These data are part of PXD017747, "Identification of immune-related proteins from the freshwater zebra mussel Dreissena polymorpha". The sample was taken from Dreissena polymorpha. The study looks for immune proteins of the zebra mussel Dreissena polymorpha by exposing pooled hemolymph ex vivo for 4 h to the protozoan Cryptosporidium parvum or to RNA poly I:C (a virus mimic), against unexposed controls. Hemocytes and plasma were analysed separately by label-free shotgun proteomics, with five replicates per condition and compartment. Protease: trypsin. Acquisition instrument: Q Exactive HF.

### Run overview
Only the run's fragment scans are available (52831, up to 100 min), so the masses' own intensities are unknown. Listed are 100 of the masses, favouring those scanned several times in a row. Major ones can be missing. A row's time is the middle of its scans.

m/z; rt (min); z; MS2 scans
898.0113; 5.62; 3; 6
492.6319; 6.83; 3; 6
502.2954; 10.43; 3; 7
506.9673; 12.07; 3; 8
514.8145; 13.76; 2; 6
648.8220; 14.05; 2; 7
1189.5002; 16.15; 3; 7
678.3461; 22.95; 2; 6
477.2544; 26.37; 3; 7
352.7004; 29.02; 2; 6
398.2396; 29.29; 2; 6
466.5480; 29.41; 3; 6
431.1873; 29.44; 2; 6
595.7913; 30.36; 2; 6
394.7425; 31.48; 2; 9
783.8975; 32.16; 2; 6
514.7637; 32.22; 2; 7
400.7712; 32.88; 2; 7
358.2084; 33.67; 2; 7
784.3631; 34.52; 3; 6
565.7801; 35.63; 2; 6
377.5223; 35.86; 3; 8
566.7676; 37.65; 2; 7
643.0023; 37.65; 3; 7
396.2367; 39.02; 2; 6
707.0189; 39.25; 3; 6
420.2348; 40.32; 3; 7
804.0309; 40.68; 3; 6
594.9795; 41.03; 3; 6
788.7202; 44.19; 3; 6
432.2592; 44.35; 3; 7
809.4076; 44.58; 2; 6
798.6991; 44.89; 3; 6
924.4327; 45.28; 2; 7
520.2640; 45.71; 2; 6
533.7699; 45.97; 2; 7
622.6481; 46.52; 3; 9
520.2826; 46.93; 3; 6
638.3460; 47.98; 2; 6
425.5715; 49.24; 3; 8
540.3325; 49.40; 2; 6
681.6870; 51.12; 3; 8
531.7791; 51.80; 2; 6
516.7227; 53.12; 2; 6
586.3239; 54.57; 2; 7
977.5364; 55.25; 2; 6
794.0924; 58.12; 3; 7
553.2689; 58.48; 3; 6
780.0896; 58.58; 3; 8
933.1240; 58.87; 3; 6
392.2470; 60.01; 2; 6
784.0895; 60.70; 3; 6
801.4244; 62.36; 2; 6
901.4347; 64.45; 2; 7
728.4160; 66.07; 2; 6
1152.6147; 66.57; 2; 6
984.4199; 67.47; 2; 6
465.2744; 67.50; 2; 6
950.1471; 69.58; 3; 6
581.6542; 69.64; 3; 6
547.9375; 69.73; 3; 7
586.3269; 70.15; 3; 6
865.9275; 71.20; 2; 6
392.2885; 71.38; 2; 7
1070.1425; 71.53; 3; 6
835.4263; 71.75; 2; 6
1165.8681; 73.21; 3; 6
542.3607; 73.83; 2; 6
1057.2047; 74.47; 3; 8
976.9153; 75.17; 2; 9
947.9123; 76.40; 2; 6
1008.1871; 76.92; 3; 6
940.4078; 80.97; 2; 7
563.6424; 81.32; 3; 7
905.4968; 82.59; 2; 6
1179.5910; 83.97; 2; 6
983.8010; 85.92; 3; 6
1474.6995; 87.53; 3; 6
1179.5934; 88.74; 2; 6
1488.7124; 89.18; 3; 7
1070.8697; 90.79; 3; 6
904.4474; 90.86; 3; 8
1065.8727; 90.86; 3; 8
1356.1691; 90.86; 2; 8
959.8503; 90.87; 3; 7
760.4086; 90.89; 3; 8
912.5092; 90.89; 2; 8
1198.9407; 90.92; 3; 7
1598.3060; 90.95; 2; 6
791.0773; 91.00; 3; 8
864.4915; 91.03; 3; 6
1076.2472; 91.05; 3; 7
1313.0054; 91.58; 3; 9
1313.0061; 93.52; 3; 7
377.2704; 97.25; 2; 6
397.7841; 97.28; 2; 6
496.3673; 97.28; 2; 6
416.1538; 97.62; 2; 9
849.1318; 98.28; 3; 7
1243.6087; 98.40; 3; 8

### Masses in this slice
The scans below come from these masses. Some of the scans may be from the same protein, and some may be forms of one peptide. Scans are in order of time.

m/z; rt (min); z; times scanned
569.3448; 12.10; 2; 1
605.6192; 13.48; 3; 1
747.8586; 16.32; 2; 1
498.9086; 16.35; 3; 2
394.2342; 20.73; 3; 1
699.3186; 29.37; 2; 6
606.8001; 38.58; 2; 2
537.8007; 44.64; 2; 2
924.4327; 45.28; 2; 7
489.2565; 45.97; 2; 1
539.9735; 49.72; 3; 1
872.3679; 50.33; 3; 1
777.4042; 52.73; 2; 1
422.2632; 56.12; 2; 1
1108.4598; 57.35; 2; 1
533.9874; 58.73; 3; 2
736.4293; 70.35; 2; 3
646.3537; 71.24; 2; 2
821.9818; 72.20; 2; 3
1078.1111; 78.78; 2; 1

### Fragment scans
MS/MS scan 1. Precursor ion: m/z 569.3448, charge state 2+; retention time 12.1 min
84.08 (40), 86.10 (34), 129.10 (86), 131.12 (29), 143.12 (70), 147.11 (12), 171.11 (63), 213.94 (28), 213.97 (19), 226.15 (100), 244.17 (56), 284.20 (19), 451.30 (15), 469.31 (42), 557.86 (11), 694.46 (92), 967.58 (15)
Marked peaks: 147.11 -> y1, 244.17 -> y2, 469.31 -> y4, 694.46 -> y6, 967.58 -> y8, 171.11 -> b2, 284.20 -> b3, 129.10 -> y1-H2O, 226.15 -> y2-H2O, 451.30 -> y4-H2O, 143.12 -> a2, 84.08 -> K-NH3 immonium, 86.10 -> L/I immonium
Proposed sequence: AVLC(cam)PKPKPK [firm, 99%]

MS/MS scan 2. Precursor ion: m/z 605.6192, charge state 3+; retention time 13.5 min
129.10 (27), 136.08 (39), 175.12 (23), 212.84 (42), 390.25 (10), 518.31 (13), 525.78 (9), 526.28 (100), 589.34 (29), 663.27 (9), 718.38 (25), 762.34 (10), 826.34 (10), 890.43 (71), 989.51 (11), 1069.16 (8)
Marked peaks: no assignments
Proposed sequence: none found

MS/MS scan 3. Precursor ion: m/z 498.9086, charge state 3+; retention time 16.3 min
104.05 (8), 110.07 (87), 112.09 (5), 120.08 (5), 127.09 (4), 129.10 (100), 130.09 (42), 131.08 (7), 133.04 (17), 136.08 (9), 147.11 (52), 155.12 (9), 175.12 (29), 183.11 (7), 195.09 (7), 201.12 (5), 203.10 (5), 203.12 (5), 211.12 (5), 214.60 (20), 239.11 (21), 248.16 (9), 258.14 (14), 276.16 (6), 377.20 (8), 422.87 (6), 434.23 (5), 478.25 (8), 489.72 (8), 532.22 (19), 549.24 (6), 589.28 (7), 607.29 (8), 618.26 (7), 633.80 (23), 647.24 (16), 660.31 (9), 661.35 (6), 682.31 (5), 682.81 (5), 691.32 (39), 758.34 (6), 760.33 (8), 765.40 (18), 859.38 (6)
Marked peaks: 147.11 -> y1, 276.16 -> y2, 377.20 -> y3, 478.25 -> y4, 607.29 -> y5, 633.80 -> y10++, 422.87 -> y10+++, 691.32 -> y11++, 760.33 -> b6, 129.10 -> y1-H2O, 130.09 -> y1-NH3, 258.14 -> y2-H2O, 589.28 -> y5-H2O, 682.31 -> y11-H2O++, 201.12 -> a2, 532.22 -> int. DMRE, 104.05 -> M immonium, 112.09 -> R-NH3 immonium, 682.81 -> y11-H2O++ isotope
Proposed sequence: LDMREDKETTEK [firm, 99%]

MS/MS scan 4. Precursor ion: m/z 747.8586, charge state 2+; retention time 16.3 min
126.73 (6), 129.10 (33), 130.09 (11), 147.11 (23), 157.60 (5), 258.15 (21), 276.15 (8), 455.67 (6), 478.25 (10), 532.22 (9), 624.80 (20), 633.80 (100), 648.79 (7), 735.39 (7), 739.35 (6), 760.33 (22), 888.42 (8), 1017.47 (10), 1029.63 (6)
The same neutral mass as scan 3, in a different charge state and at about the same time. The peaks in common include scan 3's b6, y1, y2, y4 and y10++.
Marked peaks: 147.11 -> y1, 276.15 -> y2, 478.25 -> y4, 735.39 -> y6, 633.80 -> y10++, 760.33 -> b6, 888.42 -> b7, 1017.47 -> b8, 129.10 -> y1-H2O, 130.09 -> y1-NH3, 258.15 -> y2-H2O, 624.80 -> y10-H2O++, 739.35 -> p-NH3++, 532.22 -> int. DMRE
Proposed sequence: LDMREDKETTEK [firm, 99%]

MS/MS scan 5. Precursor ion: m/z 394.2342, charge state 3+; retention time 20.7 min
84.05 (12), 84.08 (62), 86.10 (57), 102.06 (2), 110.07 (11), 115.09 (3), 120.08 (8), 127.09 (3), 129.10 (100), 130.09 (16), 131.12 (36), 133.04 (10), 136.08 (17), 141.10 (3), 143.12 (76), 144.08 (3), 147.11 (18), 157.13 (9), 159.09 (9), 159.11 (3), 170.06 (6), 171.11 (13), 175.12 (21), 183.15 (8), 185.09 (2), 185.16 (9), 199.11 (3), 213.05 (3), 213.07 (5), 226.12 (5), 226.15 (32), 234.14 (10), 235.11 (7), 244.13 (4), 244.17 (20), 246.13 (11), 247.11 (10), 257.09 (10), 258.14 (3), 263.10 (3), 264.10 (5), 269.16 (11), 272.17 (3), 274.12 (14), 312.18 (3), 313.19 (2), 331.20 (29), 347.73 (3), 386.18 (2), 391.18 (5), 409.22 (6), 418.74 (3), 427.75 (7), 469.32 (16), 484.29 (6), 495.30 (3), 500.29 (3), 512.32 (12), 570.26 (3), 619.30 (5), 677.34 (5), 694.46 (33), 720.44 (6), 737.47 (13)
Marked peaks: no assignments
Proposed sequence: unknown

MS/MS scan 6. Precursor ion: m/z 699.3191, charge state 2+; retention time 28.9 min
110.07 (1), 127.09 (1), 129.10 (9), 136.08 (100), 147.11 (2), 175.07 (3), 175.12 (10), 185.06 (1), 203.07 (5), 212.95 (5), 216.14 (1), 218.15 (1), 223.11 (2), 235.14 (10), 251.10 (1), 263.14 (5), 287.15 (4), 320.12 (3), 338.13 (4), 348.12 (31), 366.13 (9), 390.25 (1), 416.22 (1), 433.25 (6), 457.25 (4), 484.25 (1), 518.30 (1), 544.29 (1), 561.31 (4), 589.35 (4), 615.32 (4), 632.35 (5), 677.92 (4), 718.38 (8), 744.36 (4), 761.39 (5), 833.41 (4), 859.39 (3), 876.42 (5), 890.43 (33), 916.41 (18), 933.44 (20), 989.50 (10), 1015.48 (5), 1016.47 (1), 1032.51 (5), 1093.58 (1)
Marked peaks: 175.12 -> y1, 390.25 -> y3, 518.30 -> y4, 589.35 -> y5, 761.39 -> y6, 876.42 -> y7, 933.44 -> y8, 1032.51 -> y9, 203.07 -> b2, 366.13 -> b3, 744.36 -> y6-NH3, 859.39 -> y7-NH3, 916.41 -> y8-NH3, 1015.48 -> y9-NH3, 185.06 -> b2-H2O, 348.12 -> b3-H2O, 175.07 -> a2, 338.13 -> a3, 216.14 -> int. SK, 223.11 -> int. SY-CO, 235.14 -> int. YV-CO, 251.10 -> int. SY, 263.14 -> int. YV, 136.08 -> Y immonium
Proposed sequence: DSYVGDD(cam)AQSKR [fair, 75%]

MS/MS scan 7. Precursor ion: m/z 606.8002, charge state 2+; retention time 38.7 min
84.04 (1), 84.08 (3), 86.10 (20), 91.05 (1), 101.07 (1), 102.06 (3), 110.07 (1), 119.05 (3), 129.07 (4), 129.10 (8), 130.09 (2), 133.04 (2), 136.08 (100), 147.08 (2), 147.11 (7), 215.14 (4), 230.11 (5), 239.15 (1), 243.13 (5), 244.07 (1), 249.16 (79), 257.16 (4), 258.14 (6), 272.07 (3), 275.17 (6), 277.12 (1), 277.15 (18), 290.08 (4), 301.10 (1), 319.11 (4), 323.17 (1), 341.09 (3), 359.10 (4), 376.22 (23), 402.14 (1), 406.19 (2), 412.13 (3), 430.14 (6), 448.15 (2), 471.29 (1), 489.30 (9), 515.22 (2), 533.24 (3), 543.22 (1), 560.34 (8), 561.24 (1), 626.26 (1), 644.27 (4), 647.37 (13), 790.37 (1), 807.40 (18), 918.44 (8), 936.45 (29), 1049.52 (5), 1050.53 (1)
Marked peaks: 147.11 -> y1, 275.17 -> y2, 376.22 -> y3, 489.30 -> y4, 560.34 -> y5, 647.37 -> y6, 807.40 -> y7, 936.45 -> y8, 277.15 -> b2, 406.19 -> b3, 129.10 -> y1-H2O, 130.09 -> y1-NH3, 257.16 -> y2-H2O, 258.14 -> y2-NH3, 471.29 -> y4-H2O, 790.37 -> y7-NH3, 918.44 -> y8-H2O, 249.16 -> a2, 215.14 -> int. LT, 230.11 -> int. TQ, 243.13 -> int. LE, 272.07 -> int. EC(cam)-H2O, 290.08 -> int. EC(cam), 301.10 -> int. C(cam)SA-H2O, 319.11 -> int. C(cam)SA, 448.15 -> int. EC(cam)SA, 84.04 -> E-H2O immonium, 84.08 -> K-NH3 immonium, 86.10 -> L/I immonium, 101.07 -> Q immonium, 102.06 -> E immonium, 133.04 -> C(cam) immonium, 136.08 -> Y immonium
Proposed sequence: YLEC(cam)SALTQK [firm, 99%]

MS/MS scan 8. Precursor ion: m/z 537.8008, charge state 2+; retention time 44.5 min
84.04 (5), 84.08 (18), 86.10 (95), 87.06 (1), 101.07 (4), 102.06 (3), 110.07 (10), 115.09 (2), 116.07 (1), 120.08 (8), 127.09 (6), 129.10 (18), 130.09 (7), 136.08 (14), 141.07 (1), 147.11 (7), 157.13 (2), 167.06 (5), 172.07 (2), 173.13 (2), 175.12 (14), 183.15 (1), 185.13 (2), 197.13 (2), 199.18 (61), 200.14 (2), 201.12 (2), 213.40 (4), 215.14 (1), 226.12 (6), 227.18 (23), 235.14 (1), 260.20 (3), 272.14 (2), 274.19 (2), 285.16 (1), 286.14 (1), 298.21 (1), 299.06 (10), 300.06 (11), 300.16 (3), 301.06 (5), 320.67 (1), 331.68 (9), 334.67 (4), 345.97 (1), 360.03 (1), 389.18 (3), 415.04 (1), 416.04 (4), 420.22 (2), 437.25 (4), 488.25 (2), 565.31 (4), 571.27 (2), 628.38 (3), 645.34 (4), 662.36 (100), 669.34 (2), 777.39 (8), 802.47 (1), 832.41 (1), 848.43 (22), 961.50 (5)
Marked peaks: 175.12 -> y1, 274.19 -> y2, 437.25 -> y3, 565.31 -> y4, 662.36 -> y5, 331.68 -> y5++, 777.39 -> y6, 848.43 -> y7, 961.50 -> y8, 227.18 -> b2, 298.21 -> b3, 420.22 -> y3-NH3, 645.34 -> y5-NH3, 199.18 -> a2, 157.13 -> int. LA-CO, 185.13 -> int. LA, 226.12 -> int. PQ, 300.16 -> int. LAD, 389.18 -> int. PQY, 488.25 -> int. PQYV, 84.04 -> Q-NH3 immonium, 86.10 -> L/I immonium, 101.07 -> Q immonium, 136.08 -> Y immonium
Proposed sequence: LLADPQYVR [firm, 99%]

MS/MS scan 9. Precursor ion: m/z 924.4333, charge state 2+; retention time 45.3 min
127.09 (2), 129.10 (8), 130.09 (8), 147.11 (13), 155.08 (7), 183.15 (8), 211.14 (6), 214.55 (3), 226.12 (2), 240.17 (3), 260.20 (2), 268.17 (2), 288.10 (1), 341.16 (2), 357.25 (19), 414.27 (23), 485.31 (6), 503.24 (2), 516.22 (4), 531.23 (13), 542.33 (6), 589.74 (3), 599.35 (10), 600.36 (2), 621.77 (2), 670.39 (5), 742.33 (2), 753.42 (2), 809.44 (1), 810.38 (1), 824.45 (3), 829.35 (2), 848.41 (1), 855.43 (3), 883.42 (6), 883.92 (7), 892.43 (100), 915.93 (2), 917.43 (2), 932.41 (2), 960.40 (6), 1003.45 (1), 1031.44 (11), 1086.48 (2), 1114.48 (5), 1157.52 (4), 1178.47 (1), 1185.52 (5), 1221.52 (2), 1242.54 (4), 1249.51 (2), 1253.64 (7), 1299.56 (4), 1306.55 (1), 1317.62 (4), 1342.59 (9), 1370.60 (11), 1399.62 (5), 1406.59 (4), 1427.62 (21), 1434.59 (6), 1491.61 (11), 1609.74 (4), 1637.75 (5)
Marked peaks: no assignments
Proposed sequence: no peptide assigned

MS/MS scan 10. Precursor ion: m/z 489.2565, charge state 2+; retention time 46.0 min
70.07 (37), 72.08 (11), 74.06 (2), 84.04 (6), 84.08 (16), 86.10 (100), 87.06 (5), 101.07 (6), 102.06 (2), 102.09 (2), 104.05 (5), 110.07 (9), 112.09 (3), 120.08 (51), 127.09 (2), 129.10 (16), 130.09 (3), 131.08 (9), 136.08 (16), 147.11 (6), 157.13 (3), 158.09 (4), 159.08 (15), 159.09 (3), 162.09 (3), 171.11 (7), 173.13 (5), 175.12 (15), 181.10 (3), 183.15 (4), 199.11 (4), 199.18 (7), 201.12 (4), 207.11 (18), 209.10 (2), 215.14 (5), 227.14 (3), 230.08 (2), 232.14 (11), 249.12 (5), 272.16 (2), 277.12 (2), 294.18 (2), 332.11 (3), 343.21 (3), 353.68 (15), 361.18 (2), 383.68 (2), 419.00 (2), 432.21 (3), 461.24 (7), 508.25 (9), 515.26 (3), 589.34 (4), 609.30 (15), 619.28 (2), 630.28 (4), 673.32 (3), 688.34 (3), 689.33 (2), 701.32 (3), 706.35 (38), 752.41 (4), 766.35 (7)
Marked peaks: 175.12 -> y1, 232.14 -> y2, 361.18 -> y3, 508.25 -> y4, 609.30 -> y5, 706.35 -> y6, 353.68 -> y6++, 159.08 -> b2, 272.16 -> b3, 158.09 -> y1-NH3, 688.34 -> y6-H2O, 689.33 -> y6-NH3, 131.08 -> a2, 171.11 -> int. PT-CO, 181.10 -> int. PT-H2O, 199.11 -> int. PT, 249.12 -> int. TF, 277.12 -> int. FE, 70.07 -> P immonium, 74.06 -> T immonium, 84.04 -> E-H2O immonium, 86.10 -> L/I immonium, 102.06 -> E immonium, 112.09 -> R-NH3 immonium, 120.08 -> F immonium
Proposed sequence: SALPTFEGR [firm, 99%]

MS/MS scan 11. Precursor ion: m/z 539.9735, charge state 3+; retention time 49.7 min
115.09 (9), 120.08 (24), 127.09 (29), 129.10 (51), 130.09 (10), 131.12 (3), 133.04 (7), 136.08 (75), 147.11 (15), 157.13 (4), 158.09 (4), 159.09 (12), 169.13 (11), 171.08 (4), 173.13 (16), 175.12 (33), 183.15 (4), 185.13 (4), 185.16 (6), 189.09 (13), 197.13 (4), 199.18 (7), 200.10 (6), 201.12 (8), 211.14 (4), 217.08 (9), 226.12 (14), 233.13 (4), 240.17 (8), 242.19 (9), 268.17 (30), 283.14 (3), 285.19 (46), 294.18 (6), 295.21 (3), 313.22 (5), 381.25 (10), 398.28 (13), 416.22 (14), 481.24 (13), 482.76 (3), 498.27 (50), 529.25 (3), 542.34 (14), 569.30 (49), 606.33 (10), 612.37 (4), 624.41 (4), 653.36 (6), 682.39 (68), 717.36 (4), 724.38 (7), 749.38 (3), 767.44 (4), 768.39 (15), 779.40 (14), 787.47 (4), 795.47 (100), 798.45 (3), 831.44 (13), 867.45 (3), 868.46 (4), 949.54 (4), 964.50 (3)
Marked peaks: 147.11 -> y1, 606.33 -> y6, 831.44 -> y8, 416.22 -> y8++, 653.36 -> y12++, 242.19 -> b2, 313.22 -> b3, 624.41 -> b6, 787.47 -> b7, 129.10 -> y1-H2O, 130.09 -> y1-NH3, 201.12 -> y2-NH3, 717.36 -> y7-NH3, 767.44 -> y8-CH4SO, 295.21 -> b3-H2O, 197.13 -> b4-NH3++, 136.08 -> Y immonium
Proposed sequence: KLAPLTYPQGLAM(ox)AK [good, 90%]

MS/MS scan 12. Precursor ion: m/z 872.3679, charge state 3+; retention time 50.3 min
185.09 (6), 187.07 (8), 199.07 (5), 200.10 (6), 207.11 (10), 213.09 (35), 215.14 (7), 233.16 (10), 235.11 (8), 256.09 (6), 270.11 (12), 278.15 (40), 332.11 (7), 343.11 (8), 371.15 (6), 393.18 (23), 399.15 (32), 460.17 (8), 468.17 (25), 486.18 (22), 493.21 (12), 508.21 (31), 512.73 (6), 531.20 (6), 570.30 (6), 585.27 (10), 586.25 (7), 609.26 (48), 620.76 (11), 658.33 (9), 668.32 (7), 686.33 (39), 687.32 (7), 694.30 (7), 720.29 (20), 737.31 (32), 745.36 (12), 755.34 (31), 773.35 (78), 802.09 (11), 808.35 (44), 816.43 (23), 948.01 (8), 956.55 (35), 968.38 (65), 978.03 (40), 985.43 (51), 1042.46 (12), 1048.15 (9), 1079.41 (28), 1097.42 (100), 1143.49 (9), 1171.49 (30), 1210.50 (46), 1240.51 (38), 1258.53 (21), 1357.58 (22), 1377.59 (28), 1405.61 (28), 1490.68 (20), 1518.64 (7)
Marked peaks: 278.15 -> y2, 393.18 -> y3, 508.21 -> y4, 609.26 -> y5, 737.31 -> y6, 808.35 -> y7, 968.38 -> y8, 1097.42 -> y9, 1210.50 -> y10, 1357.58 -> y11, 585.27 -> b6, 686.33 -> b7, 773.35 -> b8, 985.43 -> b10, 1042.46 -> b11, 1171.49 -> b12, 586.25 -> b12++, 1258.53 -> b13, 1405.61 -> b14, 720.29 -> y6-NH3, 1079.41 -> y9-H2O, 668.32 -> b7-H2O, 755.34 -> b8-H2O, 512.73 -> b11-H2O++, 1240.51 -> b13-H2O, 620.76 -> b13-H2O++, 694.30 -> b14-H2O++, 745.36 -> a8, 185.09 -> int. SP, 187.07 -> int. AD, 200.10 -> int. AQ, 207.11 -> int. SF-CO, 213.09 -> int. PD, 235.11 -> int. SF, 270.11 -> int. PDG, 332.11 -> int. TDD, 399.15 -> int. PDGE, 460.17 -> int. QTDD, 486.18 -> int. PDGES
Proposed sequence: GADRNATSPDGESFIEC(cam)AQTDDMK [firm, 99%]

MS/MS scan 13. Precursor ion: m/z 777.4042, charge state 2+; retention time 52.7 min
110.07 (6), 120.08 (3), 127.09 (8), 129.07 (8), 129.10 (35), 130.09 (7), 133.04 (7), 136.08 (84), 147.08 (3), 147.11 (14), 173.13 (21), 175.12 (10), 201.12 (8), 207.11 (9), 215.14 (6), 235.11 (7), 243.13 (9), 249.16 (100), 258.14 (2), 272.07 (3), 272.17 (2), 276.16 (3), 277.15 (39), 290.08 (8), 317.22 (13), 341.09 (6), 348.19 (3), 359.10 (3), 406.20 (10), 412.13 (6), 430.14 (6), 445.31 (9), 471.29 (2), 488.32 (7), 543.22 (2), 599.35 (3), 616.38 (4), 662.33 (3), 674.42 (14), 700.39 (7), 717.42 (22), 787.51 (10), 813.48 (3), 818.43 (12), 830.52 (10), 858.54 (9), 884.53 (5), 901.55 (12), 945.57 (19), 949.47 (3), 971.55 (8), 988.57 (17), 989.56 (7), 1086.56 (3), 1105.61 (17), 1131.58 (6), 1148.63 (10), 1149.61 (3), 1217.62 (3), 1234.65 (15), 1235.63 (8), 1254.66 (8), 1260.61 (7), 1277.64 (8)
Compared with scan 7, the neutral mass is about 341.21 Da heavier. Shared peaks include scan 7's b2, b3 and y1. Moved by the same mass: scan 7's y2 to 616.38 (y5 here), y3 to 717.42 (y6 here), y5 to 901.55 (y8 here), y6 to 988.57 (y9 here), y8 to 1277.64 (y11 here).
Marked peaks: 147.11 -> y1, 317.22 -> y3, 488.32 -> y4, 616.38 -> y5, 717.42 -> y6, 901.55 -> y8, 988.57 -> y9, 1277.64 -> y11, 277.15 -> b2, 406.20 -> b3, 129.10 -> y1-H2O, 130.09 -> y1-NH3, 471.29 -> y4-NH3, 599.35 -> y5-NH3, 700.39 -> y6-NH3, 813.48 -> y7-NH3, 884.53 -> y8-NH3, 971.55 -> y9-NH3, 1131.58 -> y10-NH3, 1260.61 -> y11-NH3, 249.16 -> a2, 215.14 -> int. LT, 243.13 -> int. LE, 272.07 -> int. EC(cam)-H2O, 290.08 -> int. EC(cam), 133.04 -> C(cam) immonium, 136.08 -> Y immonium
Proposed sequence: YLEC(cam)SALTQK(carb)GLK [good, 90%]

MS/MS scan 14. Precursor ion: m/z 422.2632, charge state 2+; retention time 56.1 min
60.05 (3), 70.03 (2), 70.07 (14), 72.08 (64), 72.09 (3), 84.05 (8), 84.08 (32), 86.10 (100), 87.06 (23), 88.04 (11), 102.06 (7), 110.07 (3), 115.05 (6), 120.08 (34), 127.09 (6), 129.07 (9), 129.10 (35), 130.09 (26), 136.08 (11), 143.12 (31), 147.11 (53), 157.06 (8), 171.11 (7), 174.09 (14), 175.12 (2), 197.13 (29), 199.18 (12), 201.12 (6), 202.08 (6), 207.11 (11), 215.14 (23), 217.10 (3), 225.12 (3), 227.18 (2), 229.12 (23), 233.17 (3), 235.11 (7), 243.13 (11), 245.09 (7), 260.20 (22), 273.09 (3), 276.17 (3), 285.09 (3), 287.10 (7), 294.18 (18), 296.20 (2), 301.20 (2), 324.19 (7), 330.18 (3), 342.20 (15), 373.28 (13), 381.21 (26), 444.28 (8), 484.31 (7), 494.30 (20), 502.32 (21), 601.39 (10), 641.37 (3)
Marked peaks: 147.11 -> y1, 260.20 -> y2, 373.28 -> y3, 502.32 -> y4, 601.39 -> y5, 301.20 -> y5++, 243.13 -> b2, 342.20 -> b3, 129.10 -> y1-H2O, 130.09 -> y1-NH3, 484.31 -> y4-H2O, 225.12 -> b2-H2O, 324.19 -> b3-H2O, 102.06 -> a1, 215.14 -> a2, 199.18 -> int. LI-CO, 201.12 -> int. VE-CO, 227.18 -> int. LI, 229.12 -> int. VE, 72.08 -> V immonium, 84.05 -> E-H2O immonium, 84.08 -> K-NH3 immonium, 86.10 -> L/I immonium
Proposed sequence: ELVELIK [fair, 70%]

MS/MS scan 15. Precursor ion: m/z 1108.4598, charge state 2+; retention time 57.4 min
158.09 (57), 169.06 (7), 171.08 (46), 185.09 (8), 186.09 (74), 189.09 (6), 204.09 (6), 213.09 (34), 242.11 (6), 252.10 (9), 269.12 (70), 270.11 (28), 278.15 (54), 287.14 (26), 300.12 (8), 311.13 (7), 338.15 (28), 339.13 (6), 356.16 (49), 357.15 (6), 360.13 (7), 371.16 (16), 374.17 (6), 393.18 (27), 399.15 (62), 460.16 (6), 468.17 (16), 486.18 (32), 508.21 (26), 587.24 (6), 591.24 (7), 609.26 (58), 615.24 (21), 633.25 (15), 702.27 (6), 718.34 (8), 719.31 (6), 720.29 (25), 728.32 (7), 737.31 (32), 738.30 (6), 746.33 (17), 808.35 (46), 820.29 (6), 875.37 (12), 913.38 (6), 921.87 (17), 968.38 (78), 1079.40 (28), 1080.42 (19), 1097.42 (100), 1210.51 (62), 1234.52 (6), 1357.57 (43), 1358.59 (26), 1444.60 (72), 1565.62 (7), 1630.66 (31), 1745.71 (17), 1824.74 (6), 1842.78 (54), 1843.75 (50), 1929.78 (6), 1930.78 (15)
Relative to scan 12, the neutral mass is about 399.18 Da lighter. Shared peaks include that scan's y4, y5, y6, y7, y8, y9, y10 and y11. Shifted by that mass: that scan's b6 to 186.09 (b2 here), b8 to 374.17 (b4 here).
Marked peaks: 278.15 -> y2, 393.18 -> y3, 508.21 -> y4, 609.26 -> y5, 737.31 -> y6, 808.35 -> y7, 968.38 -> y8, 1097.42 -> y9, 1210.51 -> y10, 1357.57 -> y11, 1444.60 -> y12, 1630.66 -> y14, 1745.71 -> y15, 1842.78 -> y16, 921.87 -> y16++, 1929.78 -> y17, 186.09 -> b2, 287.14 -> b3, 374.17 -> b4, 591.24 -> y5-H2O, 719.31 -> y6-H2O, 720.29 -> y6-NH3, 1079.40 -> y9-H2O, 1824.74 -> y16-H2O, 913.38 -> y16-NH3++, 169.06 -> b2-NH3, 269.12 -> b3-H2O, 270.11 -> b3-NH3, 356.16 -> b4-H2O, 158.09 -> a2, 171.08 -> int. TS-H2O, 185.09 -> int. SP, 189.09 -> int. TS, 213.09 -> int. PD, 300.12 -> int. SPD, 360.13 -> int. C(cam)AQ, 399.15 -> int. PDGE, 460.16 -> int. QTDD, 486.18 -> int. PDGES, 633.25 -> int. PDGESF
Proposed sequence: NATSPDGESFIEC(cam)AQTDDMK [firm, 99%]

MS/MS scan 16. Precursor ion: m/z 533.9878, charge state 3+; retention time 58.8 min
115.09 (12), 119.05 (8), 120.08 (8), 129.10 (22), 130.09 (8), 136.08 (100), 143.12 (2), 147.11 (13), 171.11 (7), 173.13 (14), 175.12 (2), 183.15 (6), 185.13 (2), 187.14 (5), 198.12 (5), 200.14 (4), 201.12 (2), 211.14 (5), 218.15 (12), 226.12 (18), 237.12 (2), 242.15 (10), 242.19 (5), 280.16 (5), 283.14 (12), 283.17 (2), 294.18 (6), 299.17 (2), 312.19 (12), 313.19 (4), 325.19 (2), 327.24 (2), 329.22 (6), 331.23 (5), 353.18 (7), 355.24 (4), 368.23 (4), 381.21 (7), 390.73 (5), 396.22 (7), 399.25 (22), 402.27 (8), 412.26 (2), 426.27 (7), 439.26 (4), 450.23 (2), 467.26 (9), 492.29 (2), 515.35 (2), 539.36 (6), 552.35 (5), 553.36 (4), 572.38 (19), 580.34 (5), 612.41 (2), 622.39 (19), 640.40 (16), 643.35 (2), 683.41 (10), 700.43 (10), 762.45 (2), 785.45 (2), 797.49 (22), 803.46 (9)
Marked peaks: 147.11 -> y1, 218.15 -> y2, 331.23 -> y3, 402.27 -> y4, 515.35 -> y5, 572.38 -> y6, 700.43 -> y7, 797.49 -> y8, 399.25 -> y8++, 242.19 -> b2, 329.22 -> b3, 426.27 -> b4, 539.36 -> b5, 640.40 -> b6, 803.46 -> b7, 129.10 -> y1-H2O, 130.09 -> y1-NH3, 200.14 -> y2-H2O, 201.12 -> y2-NH3, 683.41 -> y7-NH3, 390.73 -> y8-NH3++, 312.19 -> b3-NH3, 622.39 -> b6-H2O, 785.45 -> b7-H2O, 612.41 -> a6, 143.12 -> int. GL-CO, 171.11 -> int. GL, 183.15 -> int. PL-CO, 185.13 -> int. LA, 198.12 -> int. PQ-CO, 211.14 -> int. PL, 226.12 -> int. PQ, 242.15 -> int. GLA, 283.14 -> int. PQG, 299.17 -> int. QGL, 355.24 -> int. GLAL, 396.22 -> int. PQGL, 467.26 -> int. PQGLA, 580.34 -> int. PQGLAL, 136.08 -> Y immonium
Proposed sequence: KLSPLTYPQGLALAK [firm, 99%]

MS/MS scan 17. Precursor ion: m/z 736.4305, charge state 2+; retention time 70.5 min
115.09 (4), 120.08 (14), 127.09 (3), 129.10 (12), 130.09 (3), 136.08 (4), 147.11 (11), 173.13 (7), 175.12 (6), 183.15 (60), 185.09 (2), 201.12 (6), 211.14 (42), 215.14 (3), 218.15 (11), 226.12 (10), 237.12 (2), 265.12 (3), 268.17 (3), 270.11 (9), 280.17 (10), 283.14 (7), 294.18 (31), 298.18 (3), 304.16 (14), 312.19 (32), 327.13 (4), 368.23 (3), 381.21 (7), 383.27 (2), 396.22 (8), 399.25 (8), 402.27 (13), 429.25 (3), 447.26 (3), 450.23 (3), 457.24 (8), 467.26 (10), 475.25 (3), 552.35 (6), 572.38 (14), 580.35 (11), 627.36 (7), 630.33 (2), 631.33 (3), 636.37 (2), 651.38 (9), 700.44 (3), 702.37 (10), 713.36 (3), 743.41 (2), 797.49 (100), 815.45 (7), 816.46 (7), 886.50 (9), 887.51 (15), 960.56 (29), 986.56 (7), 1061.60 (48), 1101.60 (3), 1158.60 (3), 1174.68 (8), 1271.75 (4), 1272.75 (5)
Compared with scan 16, this peptide measures about 128.10 Da lighter. Recurring here: that scan's y1, y2, y4, y6, y7, y8 and y8++. Shifted by that mass: scan 16's b3 to 201.12 (b2 here), b4 to 298.18 (b3 here).
Marked peaks: 147.11 -> y1, 218.15 -> y2, 402.27 -> y4, 572.38 -> y6, 700.44 -> y7, 797.49 -> y8, 399.25 -> y8++, 960.56 -> y9, 1061.60 -> y10, 1174.68 -> y11, 1271.75 -> y12, 636.37 -> y12++, 201.12 -> b2, 298.18 -> b3, 129.10 -> y1-H2O, 130.09 -> y1-NH3, 627.36 -> y12-H2O++, 280.17 -> b3-H2O, 173.13 -> a2, 183.15 -> int. PL-CO, 185.09 -> int. SP, 211.14 -> int. PL, 215.14 -> int. LT, 226.12 -> int. PQ, 237.12 -> int. TY-CO, 265.12 -> int. TY, 283.14 -> int. PQG, 294.18 -> int. PLT-H2O, 312.19 -> int. PLT, 396.22 -> int. PQGL, 467.26 -> int. PQGLA, 475.25 -> int. PLTY, 580.35 -> int. PQGLAL, 136.08 -> Y immonium, 1272.75 -> y12 isotope
Proposed sequence: LSPLTYPQGLALAK [firm, 99%]

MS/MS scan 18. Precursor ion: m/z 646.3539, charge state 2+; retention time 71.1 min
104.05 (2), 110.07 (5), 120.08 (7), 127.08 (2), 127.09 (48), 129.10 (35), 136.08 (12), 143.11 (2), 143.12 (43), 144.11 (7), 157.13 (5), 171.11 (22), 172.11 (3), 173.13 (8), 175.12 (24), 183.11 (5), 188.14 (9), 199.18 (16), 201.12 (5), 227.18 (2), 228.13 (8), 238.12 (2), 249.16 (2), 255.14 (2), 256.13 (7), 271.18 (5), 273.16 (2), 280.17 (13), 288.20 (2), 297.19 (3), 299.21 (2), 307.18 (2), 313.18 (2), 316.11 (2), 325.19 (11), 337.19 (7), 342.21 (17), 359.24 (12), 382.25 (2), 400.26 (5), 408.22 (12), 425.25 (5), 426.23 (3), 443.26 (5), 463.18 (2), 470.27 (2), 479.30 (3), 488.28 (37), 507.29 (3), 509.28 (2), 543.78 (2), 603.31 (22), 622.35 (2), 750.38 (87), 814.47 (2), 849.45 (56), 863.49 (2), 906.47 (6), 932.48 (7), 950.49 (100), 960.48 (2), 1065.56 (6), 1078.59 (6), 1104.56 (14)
Marked peaks: 175.12 -> y1, 288.20 -> y2, 359.24 -> y3, 488.28 -> y4, 603.31 -> y5, 750.38 -> y6, 849.45 -> y7, 950.49 -> y8, 171.11 -> b2, 342.21 -> b3, 443.26 -> b4, 271.18 -> y2-NH3, 470.27 -> y4-H2O, 932.48 -> y8-H2O, 1104.56 -> y9-NH3, 325.19 -> b3-NH3, 425.25 -> b4-H2O, 426.23 -> b4-NH3, 143.12 -> a2, 173.13 -> int. TV-CO, 183.11 -> int. TV-H2O, 201.12 -> int. TV, 255.14 -> int. K(carb)T-H2O, 273.16 -> int. K(carb)T, 316.11 -> int. DEA, 463.18 -> int. FDEA, 120.08 -> F immonium
Proposed sequence: GLK(carb)TVFDEAIR [good, 90%]

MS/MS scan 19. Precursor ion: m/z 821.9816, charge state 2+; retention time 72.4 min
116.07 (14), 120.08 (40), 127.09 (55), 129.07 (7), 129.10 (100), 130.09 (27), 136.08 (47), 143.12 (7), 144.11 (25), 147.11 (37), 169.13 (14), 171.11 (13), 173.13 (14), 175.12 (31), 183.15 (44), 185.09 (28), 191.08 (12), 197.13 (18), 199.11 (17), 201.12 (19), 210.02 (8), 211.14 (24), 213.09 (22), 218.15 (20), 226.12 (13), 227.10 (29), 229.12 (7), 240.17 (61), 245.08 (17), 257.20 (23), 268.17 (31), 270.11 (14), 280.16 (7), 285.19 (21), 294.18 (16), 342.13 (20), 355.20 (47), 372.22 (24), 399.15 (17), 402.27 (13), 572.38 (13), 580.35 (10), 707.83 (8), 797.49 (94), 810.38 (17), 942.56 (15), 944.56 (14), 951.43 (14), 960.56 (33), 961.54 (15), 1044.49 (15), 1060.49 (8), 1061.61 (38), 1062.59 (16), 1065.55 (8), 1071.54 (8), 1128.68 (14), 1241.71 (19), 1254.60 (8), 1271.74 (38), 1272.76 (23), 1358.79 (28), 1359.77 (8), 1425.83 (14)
Compared with scan 16, this peptide measures about 43.01 Da heavier. The peaks in common include that scan's y1, y2, y4, y6 and y8. Moved by the same mass: scan 16's b2 to 285.19, b3 to 372.22.
Marked peaks: 147.11 -> y1, 218.15 -> y2, 402.27 -> y4, 572.38 -> y6, 797.49 -> y8, 960.56 -> y9, 1061.61 -> y10, 1271.74 -> y12, 1358.79 -> y13, 285.19 -> b2, 372.22 -> b3, 1241.71 -> b11, 1425.83 -> b13, 129.10 -> y1-H2O, 130.09 -> y1-NH3, 201.12 -> y2-NH3, 268.17 -> b2-NH3, 355.20 -> b3-NH3, 144.11 -> a1, 257.20 -> a2, 143.12 -> int. GL-CO, 171.11 -> int. GL, 183.15 -> int. PL-CO, 185.09 -> int. SP, 211.14 -> int. PL, 226.12 -> int. PQ, 136.08 -> Y immonium
Proposed sequence: K(carb)LSPLTYPQGLALAK [good, 90%]

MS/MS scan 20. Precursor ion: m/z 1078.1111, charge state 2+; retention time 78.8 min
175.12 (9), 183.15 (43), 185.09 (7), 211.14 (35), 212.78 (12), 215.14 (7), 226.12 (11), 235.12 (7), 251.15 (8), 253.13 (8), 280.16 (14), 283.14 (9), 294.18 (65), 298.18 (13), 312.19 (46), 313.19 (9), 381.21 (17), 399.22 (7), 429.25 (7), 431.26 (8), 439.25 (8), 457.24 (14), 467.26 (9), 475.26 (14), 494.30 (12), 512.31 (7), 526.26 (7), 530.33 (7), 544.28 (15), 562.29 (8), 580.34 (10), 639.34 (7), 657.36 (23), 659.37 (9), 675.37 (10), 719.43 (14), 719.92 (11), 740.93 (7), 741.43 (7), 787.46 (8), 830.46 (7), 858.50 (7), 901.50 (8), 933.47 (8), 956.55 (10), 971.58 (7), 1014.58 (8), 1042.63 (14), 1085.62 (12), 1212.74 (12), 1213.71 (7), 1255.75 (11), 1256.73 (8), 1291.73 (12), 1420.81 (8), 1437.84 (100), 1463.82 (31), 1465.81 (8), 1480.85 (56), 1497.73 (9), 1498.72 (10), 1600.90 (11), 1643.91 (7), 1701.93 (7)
Compared with scan 17, this peptide measures about 683.36 Da heavier. Recurring here: scan 17's b3. Moved by the same mass: scan 17's y1 to 830.46 (y7 here), y2 to 901.50 (y8 here), y4 to 1085.62 (y10 here), y6 to 1255.75 (y12 here), y8 to 1480.85 (y14 here).
Marked peaks: 431.26 -> y4, 530.33 -> y5, 659.37 -> y6, 830.46 -> y7, 901.50 -> y8, 1014.58 -> y9, 1085.62 -> y10, 1255.75 -> y12, 1480.85 -> y14, 740.93 -> y14++, 1643.91 -> y15, 298.18 -> b3, 512.31 -> b5, 675.37 -> b6, 1463.82 -> y14-NH3, 280.16 -> b3-H2O, 494.30 -> b5-H2O, 657.36 -> b6-H2O, 283.14 -> int. PQG, 294.18 -> int. PLT-H2O, 312.19 -> int. PLT, 399.22 -> int. SPLT, 467.26 -> int. PQGLA, 580.34 -> int. PQGLAL, 741.43 -> y14++ isotope
Proposed sequence: LSPLTYPQGLALAK(carb)EVNAVK [tentative, 50%]

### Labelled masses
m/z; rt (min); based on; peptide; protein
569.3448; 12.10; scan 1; AVLC(cam)PKPKPK; a variant or close relative of Uncharacterized protein (A0A9D4M814)
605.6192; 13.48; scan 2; unknown; -
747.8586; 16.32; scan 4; LDMREDKETTEK; Uncharacterized protein (A0A9D4M814)
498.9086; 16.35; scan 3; LDMREDKETTEK; Uncharacterized protein (A0A9D4M814)
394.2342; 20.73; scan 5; unknown; -
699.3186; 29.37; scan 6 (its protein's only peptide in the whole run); DSYVGDD(cam)AQSKR (uncertain); Actin (A0A9D4KZH5), if the peptide is right (rests on one peptide)
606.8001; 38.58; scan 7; YLEC(cam)SALTQK; Uncharacterized protein (A0A9D4M814)
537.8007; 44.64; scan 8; LLADPQYVR; Branched-chain-amino-acid aminotransferase (A0A9D4HBI6)
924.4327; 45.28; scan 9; unknown; -
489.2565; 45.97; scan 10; SALPTFEGR; Branched-chain-amino-acid aminotransferase (A0A9D4HBI6)
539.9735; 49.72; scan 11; KLAPLTYPQGLAM(ox)AK; a variant or close relative of Uncharacterized protein (A0A9D4M814)
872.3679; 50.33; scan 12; GADRNATSPDGESFIEC(cam)AQTDDMK; Myotrophin (A0A9D4RXL2)
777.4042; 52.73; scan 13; YLEC(cam)SALTQK(carb)GLK; Uncharacterized protein (A0A9D4M814)
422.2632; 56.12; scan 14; ELVELIK (uncertain); Branched-chain-amino-acid aminotransferase (A0A9D4HBI6), if the peptide is right
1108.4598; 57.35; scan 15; NATSPDGESFIEC(cam)AQTDDMK; Myotrophin (A0A9D4RXL2)
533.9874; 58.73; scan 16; KLSPLTYPQGLALAK; Uncharacterized protein (A0A9D4M814)
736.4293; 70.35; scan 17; LSPLTYPQGLALAK; Uncharacterized protein (A0A9D4M814)
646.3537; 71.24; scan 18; GLK(carb)TVFDEAIR; Uncharacterized protein (A0A9D4M814)
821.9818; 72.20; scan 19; K(carb)LSPLTYPQGLALAK; Uncharacterized protein (A0A9D4M814)
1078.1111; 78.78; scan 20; LSPLTYPQGLALAK(carb)EVNAVK (uncertain); Uncharacterized protein (A0A9D4M814), if the peptide is right

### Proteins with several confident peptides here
- Scans 1, 3, 4, 7, 11, 13, 16, 17, 18 and 19: 8 peptides of Uncharacterized protein (DPMN_034736, A0A9D4M814) or of its close relatives. Scan 20 may belong here too.
- Scans 8 and 10: 2 peptides of Branched-chain-amino-acid aminotransferase (DPMN_103642, A0A9D4HBI6). These scans cover residues 135-143 and 214-222 of its 395 residues. Scan 14 may belong here too.
- Scans 12 and 15: 2 peptides of Myotrophin (DPMN_006282, A0A9D4RXL2). These scans cover residues 91-114 of its 119 residues.